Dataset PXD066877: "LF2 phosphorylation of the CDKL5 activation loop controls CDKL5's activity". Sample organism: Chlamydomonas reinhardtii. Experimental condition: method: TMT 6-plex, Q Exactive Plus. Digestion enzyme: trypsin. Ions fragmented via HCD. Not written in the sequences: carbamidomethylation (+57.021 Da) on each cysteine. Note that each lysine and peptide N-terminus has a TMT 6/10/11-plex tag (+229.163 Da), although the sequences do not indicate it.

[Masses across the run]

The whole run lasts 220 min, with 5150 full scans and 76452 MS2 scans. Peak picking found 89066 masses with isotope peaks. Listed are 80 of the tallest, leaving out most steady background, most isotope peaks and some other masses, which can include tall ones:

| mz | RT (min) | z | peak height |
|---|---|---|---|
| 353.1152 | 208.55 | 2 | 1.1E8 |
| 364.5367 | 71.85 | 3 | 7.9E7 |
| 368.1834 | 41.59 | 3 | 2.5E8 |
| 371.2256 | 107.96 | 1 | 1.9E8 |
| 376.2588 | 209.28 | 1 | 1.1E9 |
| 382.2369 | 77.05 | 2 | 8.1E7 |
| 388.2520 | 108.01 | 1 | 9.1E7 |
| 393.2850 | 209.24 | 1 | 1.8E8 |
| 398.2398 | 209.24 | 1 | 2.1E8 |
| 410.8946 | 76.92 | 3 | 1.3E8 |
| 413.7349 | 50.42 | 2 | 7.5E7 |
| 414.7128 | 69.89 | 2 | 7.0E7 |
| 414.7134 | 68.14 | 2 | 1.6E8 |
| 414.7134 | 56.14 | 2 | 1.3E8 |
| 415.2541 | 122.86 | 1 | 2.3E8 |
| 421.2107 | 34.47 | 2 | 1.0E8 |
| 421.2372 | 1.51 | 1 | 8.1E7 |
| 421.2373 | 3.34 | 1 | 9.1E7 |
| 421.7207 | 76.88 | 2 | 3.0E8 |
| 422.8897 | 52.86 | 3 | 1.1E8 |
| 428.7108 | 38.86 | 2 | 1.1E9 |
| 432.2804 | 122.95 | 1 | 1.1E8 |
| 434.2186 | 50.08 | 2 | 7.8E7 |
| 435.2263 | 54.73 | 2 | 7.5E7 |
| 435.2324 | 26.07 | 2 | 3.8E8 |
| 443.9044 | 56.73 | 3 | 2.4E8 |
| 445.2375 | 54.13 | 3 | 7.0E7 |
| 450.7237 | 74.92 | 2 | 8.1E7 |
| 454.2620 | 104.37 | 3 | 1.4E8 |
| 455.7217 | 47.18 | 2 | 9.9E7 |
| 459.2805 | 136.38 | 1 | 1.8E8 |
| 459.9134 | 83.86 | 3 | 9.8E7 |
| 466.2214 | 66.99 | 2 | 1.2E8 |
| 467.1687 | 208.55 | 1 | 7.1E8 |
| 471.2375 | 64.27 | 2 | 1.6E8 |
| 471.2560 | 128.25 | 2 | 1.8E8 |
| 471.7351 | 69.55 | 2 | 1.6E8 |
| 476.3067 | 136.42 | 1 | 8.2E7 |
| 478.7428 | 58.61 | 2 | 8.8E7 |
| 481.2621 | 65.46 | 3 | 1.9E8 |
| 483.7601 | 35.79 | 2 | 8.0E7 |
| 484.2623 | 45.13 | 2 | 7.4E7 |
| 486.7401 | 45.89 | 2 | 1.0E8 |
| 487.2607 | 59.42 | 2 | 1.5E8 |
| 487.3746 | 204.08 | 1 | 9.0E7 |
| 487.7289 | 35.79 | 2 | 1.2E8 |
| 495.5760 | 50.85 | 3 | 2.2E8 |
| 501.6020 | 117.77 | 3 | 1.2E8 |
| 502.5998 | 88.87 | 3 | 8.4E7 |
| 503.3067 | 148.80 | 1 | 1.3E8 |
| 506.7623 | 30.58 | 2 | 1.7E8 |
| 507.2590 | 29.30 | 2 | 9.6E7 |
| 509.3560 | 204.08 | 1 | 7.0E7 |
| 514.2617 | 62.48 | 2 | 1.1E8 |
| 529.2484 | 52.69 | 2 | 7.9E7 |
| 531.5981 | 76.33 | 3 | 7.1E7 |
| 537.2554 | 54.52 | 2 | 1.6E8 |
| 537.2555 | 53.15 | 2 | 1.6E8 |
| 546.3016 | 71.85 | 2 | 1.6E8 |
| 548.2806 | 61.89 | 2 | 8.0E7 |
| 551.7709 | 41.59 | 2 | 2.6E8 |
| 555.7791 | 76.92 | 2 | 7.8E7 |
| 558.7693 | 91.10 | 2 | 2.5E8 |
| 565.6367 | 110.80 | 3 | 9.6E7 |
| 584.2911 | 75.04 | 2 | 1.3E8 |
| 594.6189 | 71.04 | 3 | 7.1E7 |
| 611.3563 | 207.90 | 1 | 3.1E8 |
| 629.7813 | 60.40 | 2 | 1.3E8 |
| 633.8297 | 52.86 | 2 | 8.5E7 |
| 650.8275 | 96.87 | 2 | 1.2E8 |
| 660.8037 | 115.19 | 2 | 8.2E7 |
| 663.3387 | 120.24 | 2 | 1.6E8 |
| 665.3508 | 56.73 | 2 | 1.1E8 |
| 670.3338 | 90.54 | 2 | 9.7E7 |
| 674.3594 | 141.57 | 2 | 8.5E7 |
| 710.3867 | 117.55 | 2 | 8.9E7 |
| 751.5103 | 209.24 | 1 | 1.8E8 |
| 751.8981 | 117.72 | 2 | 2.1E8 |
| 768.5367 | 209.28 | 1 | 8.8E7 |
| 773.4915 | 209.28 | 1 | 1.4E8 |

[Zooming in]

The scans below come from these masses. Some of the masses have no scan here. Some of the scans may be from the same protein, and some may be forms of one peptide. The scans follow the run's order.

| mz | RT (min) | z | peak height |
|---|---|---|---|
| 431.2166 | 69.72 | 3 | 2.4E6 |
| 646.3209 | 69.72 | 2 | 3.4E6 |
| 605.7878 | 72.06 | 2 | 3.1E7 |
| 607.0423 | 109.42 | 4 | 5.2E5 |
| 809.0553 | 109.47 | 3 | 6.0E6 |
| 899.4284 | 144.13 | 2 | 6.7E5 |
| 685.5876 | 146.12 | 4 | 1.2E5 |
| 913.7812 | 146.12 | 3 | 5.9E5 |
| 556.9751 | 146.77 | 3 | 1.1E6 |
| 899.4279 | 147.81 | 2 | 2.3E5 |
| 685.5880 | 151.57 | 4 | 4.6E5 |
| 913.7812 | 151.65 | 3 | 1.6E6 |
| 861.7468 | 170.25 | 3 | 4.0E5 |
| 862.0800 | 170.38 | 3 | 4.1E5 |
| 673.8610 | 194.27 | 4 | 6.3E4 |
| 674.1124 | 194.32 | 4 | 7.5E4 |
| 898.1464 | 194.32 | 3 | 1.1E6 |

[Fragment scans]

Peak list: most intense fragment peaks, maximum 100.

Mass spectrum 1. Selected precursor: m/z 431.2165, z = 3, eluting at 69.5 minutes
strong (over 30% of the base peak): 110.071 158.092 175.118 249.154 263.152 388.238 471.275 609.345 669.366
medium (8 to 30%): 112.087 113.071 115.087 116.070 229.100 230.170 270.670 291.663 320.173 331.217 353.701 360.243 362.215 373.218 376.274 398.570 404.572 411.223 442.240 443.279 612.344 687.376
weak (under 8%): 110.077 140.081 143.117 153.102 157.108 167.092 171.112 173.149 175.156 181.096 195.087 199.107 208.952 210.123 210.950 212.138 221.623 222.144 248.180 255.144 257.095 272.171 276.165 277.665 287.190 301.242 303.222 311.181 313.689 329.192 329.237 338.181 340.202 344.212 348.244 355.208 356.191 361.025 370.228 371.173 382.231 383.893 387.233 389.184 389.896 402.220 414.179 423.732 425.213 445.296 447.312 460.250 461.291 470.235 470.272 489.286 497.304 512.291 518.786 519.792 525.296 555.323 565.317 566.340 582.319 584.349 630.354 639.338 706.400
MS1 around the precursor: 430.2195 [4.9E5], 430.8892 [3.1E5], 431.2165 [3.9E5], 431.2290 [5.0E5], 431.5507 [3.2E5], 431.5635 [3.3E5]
Match: TGHGGLS[Phospho]PTR
Estimated confidence: 99%
Other contenders: -
Fragment ions: 110.071 is imm(H); 388.238 is b2; 175.118 is y1; 158.092 is y1-17; 263.152 is b3^2; 669.366 is y7-98; 230.170 is tag ion; 320.173 is b5^2; 291.663 is b4^2; 373.218 is y3; 331.217 is b1; 112.087 is imm(R-17); 442.240 is y4-98; 612.344 is y6-98; 360.243 is a2; 411.223 is b7-98^2; 497.304 is a3; 555.323 is y5-98; 370.228 is b2-18; 303.222 is a1; 356.191 is y3-17; 639.338 is b5; 167.092 is internal-GH-28; 525.296 is b3; 221.623 is y4-98^2; 276.165 is y2; 425.213 is parent-18^3; 195.087 is internal-GH; 582.319 is b4; 143.117 is internal-GL-28; 199.107 is internal-PT; 171.112 is internal-GL; 157.108 is y1-18; 355.208 is y3-18; 181.096 is internal-PT-18

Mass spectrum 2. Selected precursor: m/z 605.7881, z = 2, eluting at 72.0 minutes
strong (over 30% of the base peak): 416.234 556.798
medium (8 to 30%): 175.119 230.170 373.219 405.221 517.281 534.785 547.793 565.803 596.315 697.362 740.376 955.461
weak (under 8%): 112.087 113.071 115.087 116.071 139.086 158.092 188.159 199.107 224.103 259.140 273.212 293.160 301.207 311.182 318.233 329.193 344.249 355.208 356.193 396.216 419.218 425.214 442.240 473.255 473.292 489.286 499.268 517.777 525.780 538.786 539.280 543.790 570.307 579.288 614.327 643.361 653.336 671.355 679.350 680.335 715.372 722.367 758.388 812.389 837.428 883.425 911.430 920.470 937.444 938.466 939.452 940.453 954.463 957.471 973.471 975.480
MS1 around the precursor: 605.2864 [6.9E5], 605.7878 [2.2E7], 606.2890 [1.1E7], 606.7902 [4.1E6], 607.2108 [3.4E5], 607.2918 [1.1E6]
Match: ADTPGS[Phospho]PTR
Estimated confidence: 99%
Other contenders: -
Fragment ions: 556.798 is parent-98^2; 416.234 is b2; 373.219 is y3; 697.362 is y7-98; 517.281 is b3; 175.119 is y1; 740.376 is b6-98; 230.170 is tag ion; 301.207 is b1; 671.355 is b5; 489.286 is a3; 273.212 is a1; 812.389 is y8-98; 356.193 is y3-17; 158.092 is y1-17; 499.268 is b3-18; 112.087 is imm(R-17); 614.327 is b4; 355.208 is y3-18; 442.240 is y4-98; 837.428 is b7-98; 199.107 is internal-TP; 259.140 is y2-17; 643.361 is a5

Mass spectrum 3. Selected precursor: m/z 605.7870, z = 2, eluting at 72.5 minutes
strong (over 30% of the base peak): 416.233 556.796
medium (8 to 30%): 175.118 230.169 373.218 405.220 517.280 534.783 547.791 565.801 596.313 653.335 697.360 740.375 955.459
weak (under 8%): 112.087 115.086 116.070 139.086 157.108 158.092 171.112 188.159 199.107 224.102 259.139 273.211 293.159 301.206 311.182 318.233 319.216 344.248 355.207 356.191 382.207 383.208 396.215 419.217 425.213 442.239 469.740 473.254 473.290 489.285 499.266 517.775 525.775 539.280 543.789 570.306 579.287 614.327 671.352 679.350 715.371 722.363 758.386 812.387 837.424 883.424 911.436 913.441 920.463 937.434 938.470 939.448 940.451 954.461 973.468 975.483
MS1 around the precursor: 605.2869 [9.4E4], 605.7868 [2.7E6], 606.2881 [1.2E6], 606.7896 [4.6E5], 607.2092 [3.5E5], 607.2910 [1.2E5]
Same precursor as scan 2. Shared peaks include that scan's b1, b2, b3, b4, b5, y1 and y3.
Match: ADTPGS[Phospho]PTR
Estimated confidence: 99%
Other contenders: -
Fragment ions: 556.796 is parent-98^2; 416.233 is b2; 373.218 is y3; 697.360 is y7-98; 175.118 is y1; 517.280 is b3; 740.375 is b6-98; 230.169 is tag ion; 301.206 is b1; 671.352 is b5; 489.285 is a3; 812.387 is y8-98; 273.211 is a1; 499.266 is b3-18; 356.191 is y3-17; 158.092 is y1-17; 112.087 is imm(R-17); 442.239 is y4-98; 614.327 is b4; 355.207 is y3-18; 938.470 is b8-98; 837.424 is b7-98; 199.107 is internal-TP; 259.139 is y2-17; 157.108 is y1-18; 171.112 is internal-TP-28

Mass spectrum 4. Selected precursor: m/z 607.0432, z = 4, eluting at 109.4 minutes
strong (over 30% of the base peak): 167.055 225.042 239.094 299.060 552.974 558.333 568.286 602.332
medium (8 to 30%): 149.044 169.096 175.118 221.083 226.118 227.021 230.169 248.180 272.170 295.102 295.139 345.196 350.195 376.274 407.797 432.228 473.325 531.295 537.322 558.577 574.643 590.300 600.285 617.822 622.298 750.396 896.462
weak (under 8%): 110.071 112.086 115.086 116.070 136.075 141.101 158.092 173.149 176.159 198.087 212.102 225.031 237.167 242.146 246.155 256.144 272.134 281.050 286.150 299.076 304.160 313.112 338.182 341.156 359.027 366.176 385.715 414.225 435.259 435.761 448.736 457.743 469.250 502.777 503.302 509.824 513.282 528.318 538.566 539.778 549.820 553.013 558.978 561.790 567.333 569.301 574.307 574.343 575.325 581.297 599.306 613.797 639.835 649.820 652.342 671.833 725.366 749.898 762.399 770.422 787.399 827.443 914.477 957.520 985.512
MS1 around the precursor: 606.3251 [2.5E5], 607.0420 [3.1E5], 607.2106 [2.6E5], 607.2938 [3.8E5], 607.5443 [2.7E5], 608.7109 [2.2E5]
Match: DSVAPAGSAVGGGGAGAM[Oxidation]RPT[Phospho]SAR
Estimated confidence: 70%
Other contenders: DSVAPAGSAVGGGGAGAM[Oxidation]RPTS[Phospho]AR (confidence 20%)
Fragment ions, taking the likeliest candidate: 602.332 is b4; 531.295 is b3; 175.118 is y1; 230.169 is tag ion; 432.228 is b2; 622.298 is y14-98^2; 226.118 is internal-PAG; 896.462 is b8-18; 345.196 is b1; 827.443 is b7; 513.282 is b3-18; 985.512 is b9; 503.302 is a3; 770.422 is b6; 246.155 is y2; 112.086 is imm(R-17); 158.092 is y1-17; 671.833 is y15-98^2; 914.477 is b8; 957.520 is a9

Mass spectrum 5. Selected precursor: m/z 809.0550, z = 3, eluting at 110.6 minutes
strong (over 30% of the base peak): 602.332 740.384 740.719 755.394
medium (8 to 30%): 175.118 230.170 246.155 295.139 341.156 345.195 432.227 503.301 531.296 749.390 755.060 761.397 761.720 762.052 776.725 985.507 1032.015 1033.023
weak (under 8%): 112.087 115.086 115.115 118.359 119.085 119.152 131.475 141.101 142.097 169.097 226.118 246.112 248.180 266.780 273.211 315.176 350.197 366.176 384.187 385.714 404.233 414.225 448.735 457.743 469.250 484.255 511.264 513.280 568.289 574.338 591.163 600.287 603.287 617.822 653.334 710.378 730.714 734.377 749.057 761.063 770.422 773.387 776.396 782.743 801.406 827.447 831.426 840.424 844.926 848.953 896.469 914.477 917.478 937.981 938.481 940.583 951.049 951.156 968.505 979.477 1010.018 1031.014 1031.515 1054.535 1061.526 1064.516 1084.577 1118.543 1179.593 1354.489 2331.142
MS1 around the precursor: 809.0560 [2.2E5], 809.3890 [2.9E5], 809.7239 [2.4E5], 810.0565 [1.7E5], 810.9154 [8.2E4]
Match: DSVAPAGSAVGGGGAGAM[Oxidation]RPTS[Phospho]AR
Estimated confidence: 90%
Other contenders: DSVAPAGSAVGGGGAGAM[Oxidation]RPT[Phospho]SAR (confidence 10%)
Fragment ions, taking the likeliest candidate: 602.332 is b4; 531.296 is b3; 175.118 is y1; 246.155 is y2; 432.227 is b2; 345.195 is b1; 985.507 is b9; 230.170 is tag ion; 503.301 is a3; 513.280 is b3-18; 827.447 is b7; 226.118 is internal-PAG; 914.477 is b8; 112.087 is imm(R-17); 896.469 is b8-18; 770.422 is b6; 574.338 is a4; 776.396 is parent-98^3; 384.187 is y6^2; 1084.577 is b10; 404.233 is a2; 315.176 is y3-98

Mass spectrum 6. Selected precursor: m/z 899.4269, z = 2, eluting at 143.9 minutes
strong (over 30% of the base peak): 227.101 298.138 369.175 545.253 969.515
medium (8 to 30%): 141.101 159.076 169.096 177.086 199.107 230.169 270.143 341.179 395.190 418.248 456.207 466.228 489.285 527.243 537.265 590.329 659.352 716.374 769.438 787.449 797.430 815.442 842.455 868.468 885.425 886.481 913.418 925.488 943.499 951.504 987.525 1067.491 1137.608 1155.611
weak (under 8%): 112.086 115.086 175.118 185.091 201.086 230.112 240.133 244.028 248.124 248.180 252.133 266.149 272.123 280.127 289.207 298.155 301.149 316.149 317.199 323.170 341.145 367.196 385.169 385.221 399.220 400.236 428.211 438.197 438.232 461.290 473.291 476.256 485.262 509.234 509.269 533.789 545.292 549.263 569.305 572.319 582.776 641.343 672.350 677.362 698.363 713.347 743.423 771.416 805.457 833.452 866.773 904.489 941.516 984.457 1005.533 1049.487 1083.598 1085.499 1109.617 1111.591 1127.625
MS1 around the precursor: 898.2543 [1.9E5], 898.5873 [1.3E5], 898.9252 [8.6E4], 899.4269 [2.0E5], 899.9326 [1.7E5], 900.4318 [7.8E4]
Match: STATS[Phospho]GVATPAPEAASA
Estimated confidence: 95%
Other contenders: -
Fragment ions: 298.138 is internal-APE; 369.175 is internal-APEA; 545.253 is y6; 230.169 is tag ion; 489.285 is b3; 987.525 is b9-98; 815.442 is b7-98; 1067.491 is b9-18; 886.481 is b8-98; 659.352 is b5-98; 395.190 is internal-PAPE; 913.418 is b7; 177.086 is y2; 716.374 is b6-98; 1155.611 is b11-98; 418.248 is b2; 341.179 is internal-ATPA; 159.076 is y2-18; 527.243 is y6-18; 456.207 is internal-PEAAS; 466.228 is internal-PAPEA; 590.329 is b4; 537.265 is internal-PAPEAA; 270.143 is internal-ATP; 885.425 is y10; 713.347 is y8; 984.457 is b8; 230.112 is y3-18; 301.149 is y4-18; 266.149 is internal-PAP; 317.199 is b1; 252.133 is internal-ATP-18; 461.290 is a3; 367.196 is internal-TPAP; 272.123 is internal-EAA; 572.319 is b4-18; 280.127 is internal-APE-18; 400.236 is b2-18; 289.207 is a1; 248.124 is y3; 1085.499 is b9

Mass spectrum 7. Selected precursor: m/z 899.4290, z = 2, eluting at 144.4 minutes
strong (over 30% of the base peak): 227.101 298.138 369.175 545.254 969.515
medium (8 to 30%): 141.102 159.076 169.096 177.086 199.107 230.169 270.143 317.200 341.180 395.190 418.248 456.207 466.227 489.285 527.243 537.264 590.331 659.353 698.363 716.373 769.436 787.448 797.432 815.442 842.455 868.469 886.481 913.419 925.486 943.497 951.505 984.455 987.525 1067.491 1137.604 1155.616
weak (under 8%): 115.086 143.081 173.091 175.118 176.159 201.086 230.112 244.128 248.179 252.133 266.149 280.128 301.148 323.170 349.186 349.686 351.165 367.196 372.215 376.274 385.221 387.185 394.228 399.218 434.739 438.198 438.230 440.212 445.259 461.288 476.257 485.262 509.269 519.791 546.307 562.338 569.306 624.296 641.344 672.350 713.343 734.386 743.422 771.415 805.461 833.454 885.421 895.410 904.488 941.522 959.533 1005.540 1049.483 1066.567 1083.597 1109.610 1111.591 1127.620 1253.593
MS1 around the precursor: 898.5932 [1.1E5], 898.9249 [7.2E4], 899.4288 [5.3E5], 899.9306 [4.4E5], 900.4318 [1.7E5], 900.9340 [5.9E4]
Same precursor as scan 6. The peaks in common include that scan's b3, b4, b7, b8, y2, y6, y8 and y10.
Match: STATS[Phospho]GVATPAPEAASA
Estimated confidence: 98%
Other contenders: -
Fragment ions: 298.138 is internal-APE; 369.175 is internal-APEA; 545.254 is y6; 489.285 is b3; 1067.491 is b9-18; 395.190 is internal-PAPE; 659.353 is b5-98; 815.442 is b7-98; 987.525 is b9-98; 886.481 is b8-98; 716.373 is b6-98; 230.169 is tag ion; 177.086 is y2; 913.419 is b7; 341.180 is internal-ATPA; 418.248 is b2; 537.264 is internal-PAPEAA; 159.076 is y2-18; 1155.616 is b11-98; 466.227 is internal-PAPEA; 590.331 is b4; 456.207 is internal-PEAAS; 527.243 is y6-18; 984.455 is b8; 317.200 is b1; 270.143 is internal-ATP; 713.343 is y8; 885.421 is y10; 230.112 is y3-18; 301.148 is y4-18; 252.133 is internal-ATP-18; 461.288 is a3; 367.196 is internal-TPAP; 280.128 is internal-APE-18; 895.410 is b7-18; 266.149 is internal-PAP; 562.338 is a4; 1253.593 is b11

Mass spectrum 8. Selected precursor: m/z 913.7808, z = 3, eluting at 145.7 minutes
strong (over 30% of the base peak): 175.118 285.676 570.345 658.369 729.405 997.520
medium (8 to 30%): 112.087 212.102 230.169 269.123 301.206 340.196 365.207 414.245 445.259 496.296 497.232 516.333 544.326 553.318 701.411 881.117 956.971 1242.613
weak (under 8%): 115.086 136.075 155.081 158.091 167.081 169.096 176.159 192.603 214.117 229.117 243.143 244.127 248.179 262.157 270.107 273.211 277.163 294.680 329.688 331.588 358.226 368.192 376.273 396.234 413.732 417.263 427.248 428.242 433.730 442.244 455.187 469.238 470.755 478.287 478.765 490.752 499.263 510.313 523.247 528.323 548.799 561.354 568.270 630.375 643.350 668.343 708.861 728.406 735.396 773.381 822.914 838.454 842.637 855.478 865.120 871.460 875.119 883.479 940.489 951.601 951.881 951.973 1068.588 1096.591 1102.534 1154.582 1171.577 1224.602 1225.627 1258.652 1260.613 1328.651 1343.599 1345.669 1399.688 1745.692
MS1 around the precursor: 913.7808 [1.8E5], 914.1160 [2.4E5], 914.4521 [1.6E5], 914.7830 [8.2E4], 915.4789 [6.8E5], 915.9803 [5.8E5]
Match: AGSVNAPGGGVEASSGSATGLDGS[Phospho]LRR
Estimated confidence: 99%
Other contenders: -
Fragment ions: 729.405 is b6; 658.369 is b5; 285.676 is y5-98^2; 997.520 is b10; 175.118 is y1; 570.345 is y5-98; 881.117 is parent-98^3; 269.123 is internal-PGGG; 544.326 is b4; 701.411 is a6; 230.169 is tag ion; 445.259 is b3; 956.971 is y21-98^2; 497.232 is internal-PGGGVE; 112.087 is imm(R-17); 212.102 is internal-PGG; 516.333 is a4; 301.206 is b1; 368.192 is internal-PGGGV; 1225.627 is b12; 155.081 is internal-PG; 273.211 is a1; 417.263 is a3; 883.479 is b8; 1096.591 is b11; 630.375 is a5; 358.226 is b2; 1345.669 is y14-98; 428.242 is y8-98^2; 708.861 is y15-98^2; 822.914 is y17-98^2; 1068.588 is a11; 229.117 is internal-VE; 1258.652 is y13-98; 855.478 is y8-98; 169.096 is internal-AP; 773.381 is y16-98^2; 214.117 is internal-VN; 478.765 is y9-98^2; 244.127 is internal-GSV; 158.091 is y1-17; 427.248 is b3-18

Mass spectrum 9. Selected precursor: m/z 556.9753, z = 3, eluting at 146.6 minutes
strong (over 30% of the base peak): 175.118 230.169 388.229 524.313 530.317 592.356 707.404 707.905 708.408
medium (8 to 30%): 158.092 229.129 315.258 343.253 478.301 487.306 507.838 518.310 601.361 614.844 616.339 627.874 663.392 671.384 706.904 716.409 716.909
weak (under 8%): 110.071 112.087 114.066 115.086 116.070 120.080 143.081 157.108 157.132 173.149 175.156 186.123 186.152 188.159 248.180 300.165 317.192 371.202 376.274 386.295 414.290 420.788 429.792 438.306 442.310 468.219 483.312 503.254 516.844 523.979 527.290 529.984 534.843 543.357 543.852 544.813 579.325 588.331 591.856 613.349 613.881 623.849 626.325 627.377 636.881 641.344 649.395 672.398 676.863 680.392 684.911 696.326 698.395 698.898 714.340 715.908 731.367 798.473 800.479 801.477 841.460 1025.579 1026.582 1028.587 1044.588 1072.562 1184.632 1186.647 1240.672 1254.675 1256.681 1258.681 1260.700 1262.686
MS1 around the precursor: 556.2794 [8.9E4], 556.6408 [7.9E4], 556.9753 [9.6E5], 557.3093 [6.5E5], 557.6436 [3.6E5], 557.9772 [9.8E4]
Match: no reliable match

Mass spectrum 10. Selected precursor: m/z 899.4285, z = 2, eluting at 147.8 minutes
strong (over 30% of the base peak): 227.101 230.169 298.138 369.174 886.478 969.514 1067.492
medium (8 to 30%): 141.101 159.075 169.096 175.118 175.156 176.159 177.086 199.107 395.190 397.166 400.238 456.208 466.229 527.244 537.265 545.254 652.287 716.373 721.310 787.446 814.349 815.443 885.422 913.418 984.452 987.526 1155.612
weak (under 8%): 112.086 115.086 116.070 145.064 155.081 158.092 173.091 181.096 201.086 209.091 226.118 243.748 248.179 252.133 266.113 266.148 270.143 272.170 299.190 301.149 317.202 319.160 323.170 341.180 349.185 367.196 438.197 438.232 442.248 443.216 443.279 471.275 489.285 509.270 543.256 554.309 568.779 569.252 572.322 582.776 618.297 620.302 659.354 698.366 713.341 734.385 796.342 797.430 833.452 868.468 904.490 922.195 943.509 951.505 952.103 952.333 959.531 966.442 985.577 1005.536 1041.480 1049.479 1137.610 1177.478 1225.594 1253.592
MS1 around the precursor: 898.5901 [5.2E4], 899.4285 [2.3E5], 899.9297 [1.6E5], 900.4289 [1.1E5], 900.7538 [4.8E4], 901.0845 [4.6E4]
Same precursor as scan 7, but 3 min later. A modification may sit on another residue here, which would move the fragments between the two sites. Shared peaks include that scan's b7, b8, b11, y2, y6, y8 and y10.
Match: S[Phospho]TATSGVATPAPEAASA
Estimated confidence: 60%
Other contenders: ST[Phospho]ATSGVATPAPEAASA (confidence 35%)
Fragment ions, taking the likeliest candidate: 298.138 is internal-APE; 369.174 is a1; 230.169 is tag ion; 886.478 is b8-98; 1067.492 is b9-18; 913.418 is b7; 815.443 is b7-98; 987.526 is b9-98; 545.254 is y6; 395.190 is internal-PAPE; 984.452 is b8; 885.422 is y10; 652.287 is b4-18; 814.349 is b6; 716.373 is b6-98; 177.086 is y2; 1155.612 is b11-98; 397.166 is b1; 456.208 is internal-PEAAS; 466.229 is internal-PAPEA; 400.238 is b2-98; 537.265 is internal-PAPEAA; 159.075 is y2-18; 527.244 is y6-18; 659.354 is b5-98; 341.180 is internal-ATPA; 270.143 is internal-ATP; 1253.592 is b11; 796.342 is b6-18; 572.322 is b4-98; 713.341 is y8; 569.252 is b3; 301.149 is y4-18; 252.133 is internal-ATP-18; 471.275 is b3-98; 1225.594 is a11; 319.160 is y4; 966.442 is b8-18; 367.196 is internal-TPAP; 266.148 is internal-PAP

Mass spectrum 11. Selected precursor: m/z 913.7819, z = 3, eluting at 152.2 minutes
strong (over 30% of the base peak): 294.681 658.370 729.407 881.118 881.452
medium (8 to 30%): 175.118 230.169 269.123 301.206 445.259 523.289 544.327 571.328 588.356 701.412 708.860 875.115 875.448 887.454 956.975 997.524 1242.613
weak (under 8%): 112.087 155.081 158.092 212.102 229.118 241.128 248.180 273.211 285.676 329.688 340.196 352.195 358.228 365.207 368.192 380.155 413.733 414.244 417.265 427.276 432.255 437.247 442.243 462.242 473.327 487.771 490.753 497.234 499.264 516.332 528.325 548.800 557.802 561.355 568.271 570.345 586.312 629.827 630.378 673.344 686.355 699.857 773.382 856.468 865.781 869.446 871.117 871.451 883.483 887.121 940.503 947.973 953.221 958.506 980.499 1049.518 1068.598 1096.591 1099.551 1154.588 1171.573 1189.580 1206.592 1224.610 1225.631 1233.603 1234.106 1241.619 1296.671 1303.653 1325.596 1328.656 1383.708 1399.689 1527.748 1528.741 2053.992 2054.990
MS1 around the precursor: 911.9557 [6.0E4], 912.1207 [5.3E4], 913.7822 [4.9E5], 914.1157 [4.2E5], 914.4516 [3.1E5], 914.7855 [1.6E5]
Same precursor as scan 8, but 7 min later. A modification may sit on another residue here, which would move the fragments between the two sites. Recurring here: that scan's b4, b5, b6, b8, b10, b11, b12 and y1.
Match: AGSVNAPGGGVEASSGS[Phospho]ATGLDGSLRR
Estimated confidence: 95%
Other contenders: -
Fragment ions: 881.452 is parent-98^3 iso1; 294.681 is y5^2; 729.407 is b6; 658.370 is b5; 881.118 is parent-98^3; 175.118 is y1; 588.356 is y5; 997.524 is b10; 230.169 is tag ion; 544.327 is b4; 701.412 is a6; 269.123 is internal-PGGG; 445.259 is b3; 956.975 is y21-98^2; 708.860 is y15-98^2; 301.206 is b1; 571.328 is y5-17; 523.289 is y10^2; 368.192 is internal-PGGGV; 212.102 is internal-PGG; 686.355 is y6-17; 1225.631 is b12; 1096.591 is b11; 437.247 is y8^2; 487.771 is y9^2; 497.234 is internal-PGGGVE; 112.087 is imm(R-17); 285.676 is y5-18^2; 516.332 is a4; 273.211 is a1; 940.503 is b9; 673.344 is y14-98^2; 570.345 is y5-18; 856.468 is y8-17; 630.378 is a5; 155.081 is internal-PG; 358.228 is b2; 414.244 is internal-GSLR; 883.483 is b8; 1296.671 is b13; 586.312 is y12-98^2; 557.802 is y11-98^2; 773.382 is y16-98^2; 1068.598 is a11; 352.195 is y6^2; 2054.990 is b22-98 iso1; 417.265 is a3; 1528.741 is b16 iso1; 1049.518 is y23-98^2; 229.118 is internal-VE; 1527.748 is b16; 629.827 is y13-98^2; 427.276 is y3-17; 1383.708 is b14; 158.092 is y1-17; 2053.992 is b22-98; 980.499 is b10-17

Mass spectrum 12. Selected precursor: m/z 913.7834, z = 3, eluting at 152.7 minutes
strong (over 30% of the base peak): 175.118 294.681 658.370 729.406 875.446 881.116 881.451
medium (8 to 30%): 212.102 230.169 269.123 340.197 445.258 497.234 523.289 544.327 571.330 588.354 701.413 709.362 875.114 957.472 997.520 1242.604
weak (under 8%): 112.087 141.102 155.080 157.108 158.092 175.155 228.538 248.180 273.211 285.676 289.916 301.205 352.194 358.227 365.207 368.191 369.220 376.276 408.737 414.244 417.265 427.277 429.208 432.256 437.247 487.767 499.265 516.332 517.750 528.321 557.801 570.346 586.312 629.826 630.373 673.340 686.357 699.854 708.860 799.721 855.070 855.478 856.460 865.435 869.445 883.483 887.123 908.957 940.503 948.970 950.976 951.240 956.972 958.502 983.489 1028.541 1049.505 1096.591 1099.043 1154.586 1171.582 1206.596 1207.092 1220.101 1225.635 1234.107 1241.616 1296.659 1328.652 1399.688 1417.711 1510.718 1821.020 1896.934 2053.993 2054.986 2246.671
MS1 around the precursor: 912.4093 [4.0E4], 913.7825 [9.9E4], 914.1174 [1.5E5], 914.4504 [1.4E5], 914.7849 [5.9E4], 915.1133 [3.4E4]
The same precursor as scan 11. Recurring here: that scan's b13, y1, y5, y5^2, y6^2, y8^2, y9^2 and y10^2.
Match: AGSVNAPGGGVEASSGS[Phospho]ATGLDGSLRR
Estimated confidence: 95%
Other contenders: -
Fragment ions: 881.451 is parent-98^3 iso1; 729.406 is b6; 294.681 is y5^2; 658.370 is b5; 881.116 is parent-98^3; 175.118 is y1; 588.354 is y5; 230.169 is tag ion; 269.123 is internal-PGGG; 544.327 is b4; 997.520 is b10; 445.258 is b3; 957.472 is y21-98^2 iso1; 701.413 is a6; 523.289 is y10^2; 571.330 is y5-17; 709.362 is y15-98^2 iso1; 212.102 is internal-PGG; 497.234 is internal-PGGGVE; 1234.107 is b26-98^2; 273.211 is a1; 956.972 is y21-98^2; 352.194 is y6^2; 112.087 is imm(R-17); 437.247 is y8^2; 1225.635 is b12; 301.205 is b1; 516.332 is a4; 629.826 is y13-98^2; 940.503 is b9; 368.191 is internal-PGGGV; 708.860 is y15-98^2; 1096.591 is b11; 673.340 is y14-98^2; 2054.986 is b22-98 iso1; 856.460 is y8-17; 358.227 is b2; 158.092 is y1-17; 155.080 is internal-PG; 586.312 is y12-98^2; 1028.541 is y10-17; 570.346 is y5-18; 414.244 is internal-GSLR; 1296.659 is b13; 487.767 is y9^2; 1099.043 is y24-98^2; 686.357 is y6-17; 883.483 is b8; 427.277 is y3-17; 417.265 is a3; 1049.505 is y23-98^2; 557.801 is y11-98^2; 630.373 is a5; 285.676 is y5-18^2; 1510.718 is b16-17; 2053.993 is b22-98; 855.478 is y8-18; 157.108 is y1-18; 408.737 is y7^2

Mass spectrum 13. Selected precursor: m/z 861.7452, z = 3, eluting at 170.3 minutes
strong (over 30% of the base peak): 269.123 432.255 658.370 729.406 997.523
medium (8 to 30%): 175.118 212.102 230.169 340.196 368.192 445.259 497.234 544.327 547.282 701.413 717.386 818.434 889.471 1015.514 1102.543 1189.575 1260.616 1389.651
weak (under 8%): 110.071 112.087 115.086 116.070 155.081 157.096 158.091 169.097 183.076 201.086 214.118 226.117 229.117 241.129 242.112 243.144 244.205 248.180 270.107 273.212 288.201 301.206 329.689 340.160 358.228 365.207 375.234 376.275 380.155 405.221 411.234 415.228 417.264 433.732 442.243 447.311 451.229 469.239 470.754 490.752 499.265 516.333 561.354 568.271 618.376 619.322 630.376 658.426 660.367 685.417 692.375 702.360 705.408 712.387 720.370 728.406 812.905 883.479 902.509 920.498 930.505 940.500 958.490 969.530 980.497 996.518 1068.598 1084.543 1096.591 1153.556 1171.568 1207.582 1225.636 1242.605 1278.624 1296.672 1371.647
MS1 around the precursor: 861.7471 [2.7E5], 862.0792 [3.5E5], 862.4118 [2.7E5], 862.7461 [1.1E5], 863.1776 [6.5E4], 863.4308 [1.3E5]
Against scan 8, the neutral mass is about 156.11 Da lighter. Recurring here: that scan's b4, b5, b6, b8, b10, b11, b12 and y1.
Match: AGSVNAPGGGVEASSGS[Phospho]ATGLDGSLR
Estimated confidence: 98%
Other contenders: -
Fragment ions: 729.406 is b6; 658.370 is b5; 432.255 is y4; 997.523 is b10; 269.123 is internal-PGGG; 701.413 is a6; 717.386 is y7; 175.118 is y1; 544.327 is b4; 818.434 is y8; 1015.514 is y11-98; 1189.575 is y13-98; 497.234 is internal-PGGGVE; 230.169 is tag ion; 212.102 is internal-PGG; 1102.543 is y12-98; 445.259 is b3; 368.192 is internal-PGGGV; 547.282 is y5; 1260.616 is y14-98; 889.471 is y9; 1389.651 is y15-98; 1096.591 is b11; 155.081 is internal-PG; 516.333 is a4; 958.490 is y10-98; 883.479 is b8; 940.500 is b9; 288.201 is y2; 1225.636 is b12; 630.376 is a5; 1068.598 is a11; 660.367 is y6; 301.206 is b1; 980.497 is b10-17; 157.096 is internal-GV; 229.117 is internal-VE; 375.234 is y3; 969.530 is a10; 417.264 is a3; 358.228 is b2; 415.228 is y4-17; 112.087 is imm(R-17); 1296.672 is b13; 712.387 is b6-17; 158.091 is y1-17; 340.160 is internal-NAPG; 226.117 is internal-APG; 169.097 is internal-AP; 201.086 is internal-EA; 183.076 is internal-EA-18; 214.118 is internal-VN; 273.212 is a1

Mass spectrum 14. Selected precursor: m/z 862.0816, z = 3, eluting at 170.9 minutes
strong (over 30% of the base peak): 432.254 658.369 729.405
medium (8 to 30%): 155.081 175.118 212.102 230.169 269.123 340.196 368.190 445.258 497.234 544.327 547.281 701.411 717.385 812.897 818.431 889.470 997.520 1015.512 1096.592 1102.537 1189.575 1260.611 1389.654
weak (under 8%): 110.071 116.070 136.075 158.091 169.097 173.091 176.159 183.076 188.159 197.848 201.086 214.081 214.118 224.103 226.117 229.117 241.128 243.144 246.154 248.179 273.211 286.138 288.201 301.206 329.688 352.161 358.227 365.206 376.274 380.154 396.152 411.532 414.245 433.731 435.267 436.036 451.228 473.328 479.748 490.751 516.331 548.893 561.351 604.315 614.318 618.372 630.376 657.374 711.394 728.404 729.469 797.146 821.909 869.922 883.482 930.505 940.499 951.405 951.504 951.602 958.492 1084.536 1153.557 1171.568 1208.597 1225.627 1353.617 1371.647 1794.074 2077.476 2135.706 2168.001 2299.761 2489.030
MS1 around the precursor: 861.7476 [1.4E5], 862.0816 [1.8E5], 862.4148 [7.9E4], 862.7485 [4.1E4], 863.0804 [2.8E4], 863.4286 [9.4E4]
Match: AGSVNAPGGGVEASSGS[Phospho]ATGLDGSLR with an M+1 precursor
Estimated confidence: 99%
Other contenders: -
Fragment ions: 729.405 is b6; 658.369 is b5; 432.254 is y4; 997.520 is b10; 269.123 is internal-PGGG; 701.411 is a6; 1015.512 is y11-98; 175.118 is y1; 717.385 is y7; 230.169 is tag ion; 818.431 is y8; 1189.575 is y13-98; 544.327 is b4; 212.102 is internal-PGG; 445.258 is b3; 368.190 is internal-PGGGV; 1260.611 is y14-98; 1102.537 is y12-98; 547.281 is y5; 497.234 is internal-PGGGVE; 155.081 is internal-PG; 1096.592 is b11; 1389.654 is y15-98; 889.470 is y9; 940.499 is b9; 301.206 is b1; 958.492 is y10-98; 883.482 is b8; 1225.627 is b12; 630.376 is a5; 516.331 is a4; 229.117 is internal-VE; 201.086 is internal-EA; 288.201 is y2; 711.394 is b6-18; 358.227 is b2; 183.076 is internal-EA-18; 1208.597 is b12-17; 286.138 is internal-GVE; 214.118 is internal-VN; 226.117 is internal-APG; 158.091 is y1-17; 414.245 is y4-18; 479.748 is y10-98^2; 173.091 is internal-AT; 169.097 is internal-AP; 273.211 is a1

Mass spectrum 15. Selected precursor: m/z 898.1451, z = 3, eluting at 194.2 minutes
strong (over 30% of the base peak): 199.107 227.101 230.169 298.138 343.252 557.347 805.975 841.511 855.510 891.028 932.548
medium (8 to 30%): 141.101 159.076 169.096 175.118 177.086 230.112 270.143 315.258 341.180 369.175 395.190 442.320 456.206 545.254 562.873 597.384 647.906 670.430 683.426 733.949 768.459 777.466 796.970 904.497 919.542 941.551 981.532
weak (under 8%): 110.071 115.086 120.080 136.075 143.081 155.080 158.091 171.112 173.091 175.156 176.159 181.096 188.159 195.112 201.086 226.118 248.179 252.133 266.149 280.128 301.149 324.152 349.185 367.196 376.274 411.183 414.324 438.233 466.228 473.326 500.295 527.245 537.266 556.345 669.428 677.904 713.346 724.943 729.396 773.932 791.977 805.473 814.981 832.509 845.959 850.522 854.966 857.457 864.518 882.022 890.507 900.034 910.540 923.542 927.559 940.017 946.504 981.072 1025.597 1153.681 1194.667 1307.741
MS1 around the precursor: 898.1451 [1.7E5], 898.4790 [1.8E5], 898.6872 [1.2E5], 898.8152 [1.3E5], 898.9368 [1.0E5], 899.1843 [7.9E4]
Compared with scan 7, this peptide measures about 894.57 Da heavier. Recurring here: scan 7's y2, y6 and y8.
Match: LVDLPKS[Phospho]TATSGVATPAPEAASA
Estimated confidence: 90%
Other contenders: LVDLPKST[Phospho]ATSGVATPAPEAASA (confidence 10%)
Fragment ions, taking the likeliest candidate: 227.101 is internal-PE; 557.347 is b3; 298.138 is internal-APE; 805.975 is b12-98^2; 230.169 is tag ion; 855.510 is b13-98^2; 891.028 is b14-98^2; 199.107 is internal-TP; 343.252 is b1; 670.430 is b4; 941.551 is b15-98^2; 369.175 is internal-APEA; 169.096 is internal-PA; 545.254 is y6; 177.086 is y2; 442.320 is b2; 159.076 is y2-18; 683.426 is b9-98^2; 597.384 is b7-98^2; 315.258 is a1; 562.873 is b6^2; 141.101 is internal-PA-28; 904.497 is b13^2; 395.190 is internal-PAPE; 777.466 is b11-98^2; 647.906 is b8-98^2; 981.532 is b15-18^2; 270.143 is internal-ATP; 230.112 is y3-18; 341.180 is internal-ATPA; 456.206 is internal-PEAAS; 733.949 is b10-98^2; 115.086 is internal-AA-28; 527.245 is y6-18; 1025.597 is b17-98^2; 845.959 is b12-18^2; 252.133 is internal-ATP-18; 940.017 is b14^2; 466.228 is internal-PAPEA; 854.966 is b12^2; 181.096 is internal-TP-18; 301.149 is y4-18; 280.128 is internal-APE-18; 773.932 is b10-18^2; 414.324 is a2; 201.086 is internal-EA; 173.091 is internal-TA; 143.081 is internal-AA; 155.080 is internal-TA-18; 537.266 is internal-PAPEAA; 713.346 is y8; 171.112 is internal-VA; 266.149 is internal-PAP; 367.196 is internal-TPAP

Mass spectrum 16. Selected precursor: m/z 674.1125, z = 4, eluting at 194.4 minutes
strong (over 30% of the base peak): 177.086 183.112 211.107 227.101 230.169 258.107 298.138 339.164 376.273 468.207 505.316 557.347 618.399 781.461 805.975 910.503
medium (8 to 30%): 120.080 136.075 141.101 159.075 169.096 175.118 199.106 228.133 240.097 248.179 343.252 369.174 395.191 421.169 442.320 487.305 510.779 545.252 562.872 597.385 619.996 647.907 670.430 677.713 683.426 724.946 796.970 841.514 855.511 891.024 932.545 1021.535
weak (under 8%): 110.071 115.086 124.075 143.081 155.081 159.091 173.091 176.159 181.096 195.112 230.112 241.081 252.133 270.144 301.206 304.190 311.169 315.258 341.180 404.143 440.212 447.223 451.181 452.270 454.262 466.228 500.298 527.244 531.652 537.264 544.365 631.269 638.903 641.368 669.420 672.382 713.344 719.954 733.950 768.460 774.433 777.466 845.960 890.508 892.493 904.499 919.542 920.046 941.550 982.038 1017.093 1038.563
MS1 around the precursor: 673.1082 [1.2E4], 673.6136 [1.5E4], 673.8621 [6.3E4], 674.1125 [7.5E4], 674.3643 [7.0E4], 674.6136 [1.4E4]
Match: LVDLPKS[Phospho]TATSGVATPAPEAASA with an M+1 precursor
Estimated confidence: 80%
Other contenders: LVDLPKST[Phospho]ATSGVATPAPEAASA with an M+1 precursor (confidence 20%)
Fragment ions, taking the likeliest candidate: 557.347 is b3; 230.169 is tag ion; 298.138 is internal-APE; 805.975 is b12-98^2; 177.086 is y2; 670.430 is b4; 855.511 is b13-98^2; 647.907 is b8-98^2; 369.174 is internal-APEA; 891.024 is b14-98^2; 683.426 is b9-98^2; 545.252 is y6; 343.252 is b1; 562.872 is b6^2; 228.133 is internal-GVA; 159.075 is y2-18; 597.385 is b7-98^2; 442.320 is b2; 395.191 is internal-PAPE; 904.499 is b13^2; 845.960 is b12-18^2; 270.144 is internal-ATP; 230.112 is y3-18; 733.950 is b10-98^2; 527.244 is y6-18; 315.258 is a1; 777.466 is b11-98^2; 341.180 is internal-ATPA; 537.264 is internal-PAPEAA; 466.228 is internal-PAPEA; 252.133 is internal-ATP-18; 941.550 is b15-98^2; 713.344 is y8

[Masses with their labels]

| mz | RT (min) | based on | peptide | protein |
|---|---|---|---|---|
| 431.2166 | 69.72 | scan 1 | TGHGGLS[Phospho]PTR | Uncharacterized protein (A0A2K3E7E5) |
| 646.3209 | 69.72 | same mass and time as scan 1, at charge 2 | TGHGGLS[Phospho]PTR | Uncharacterized protein (A0A2K3E7E5) |
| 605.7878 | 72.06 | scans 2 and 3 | ADTPGS[Phospho]PTR | Uncharacterized protein (A0A2K3E7E5) |
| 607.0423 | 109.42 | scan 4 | DSVAPAGSAVGGGGAGAM[Oxidation]RPT[Phospho]SAR (site uncertain) | Uncharacterized protein (A0A2K3E7E5) |
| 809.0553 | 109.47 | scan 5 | DSVAPAGSAVGGGGAGAM[Oxidation]RPTS[Phospho]AR (site uncertain) | Uncharacterized protein (A0A2K3E7E5) |
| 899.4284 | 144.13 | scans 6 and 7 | STATS[Phospho]GVATPAPEAASA | serine--tRNA ligase (A8IRT6) |
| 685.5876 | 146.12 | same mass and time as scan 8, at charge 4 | AGSVNAPGGGVEASSGSATGLDGS[Phospho]LRR | Uncharacterized protein (A0A2K3E7E5) |
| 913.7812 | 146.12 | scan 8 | AGSVNAPGGGVEASSGSATGLDGS[Phospho]LRR | Uncharacterized protein (A0A2K3E7E5) |
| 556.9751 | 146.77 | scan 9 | unassigned | - |
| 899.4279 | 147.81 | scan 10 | S[Phospho]TATSGVATPAPEAASA (site uncertain) | serine--tRNA ligase (A8IRT6) |
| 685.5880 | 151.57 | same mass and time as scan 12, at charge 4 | AGSVNAPGGGVEASSGS[Phospho]ATGLDGSLRR | Uncharacterized protein (A0A2K3E7E5) |
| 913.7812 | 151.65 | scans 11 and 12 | AGSVNAPGGGVEASSGS[Phospho]ATGLDGSLRR | Uncharacterized protein (A0A2K3E7E5) |
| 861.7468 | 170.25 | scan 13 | AGSVNAPGGGVEASSGS[Phospho]ATGLDGSLR | Uncharacterized protein (A0A2K3E7E5) |
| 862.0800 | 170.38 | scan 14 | AGSVNAPGGGVEASSGS[Phospho]ATGLDGSLR with an M+1 precursor | Uncharacterized protein (A0A2K3E7E5) |
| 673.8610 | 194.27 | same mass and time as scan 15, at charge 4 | LVDLPKS[Phospho]TATSGVATPAPEAASA (site uncertain) | serine--tRNA ligase (A8IRT6) |
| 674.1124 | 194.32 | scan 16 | LVDLPKS[Phospho]TATSGVATPAPEAASA with an M+1 precursor (site uncertain) | serine--tRNA ligase (A8IRT6) |
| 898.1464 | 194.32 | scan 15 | LVDLPKS[Phospho]TATSGVATPAPEAASA (site uncertain) | serine--tRNA ligase (A8IRT6) |

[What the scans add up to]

- Scans 1, 2, 3, 4, 5, 8, 11, 12, 13 and 14: 5 peptides of Uncharacterized protein (CHLRE_01g040600v5, A0A2K3E7E5). These scans cover residues 177-200, 255-281 and 985-1003 of its 1794 residues.
- Scans 6, 7, 10, 15 and 16: 2 peptides of serine--tRNA ligase (CHLRE_03g189400v5, A8IRT6). These scans cover residues 450-472 of its 472 residues.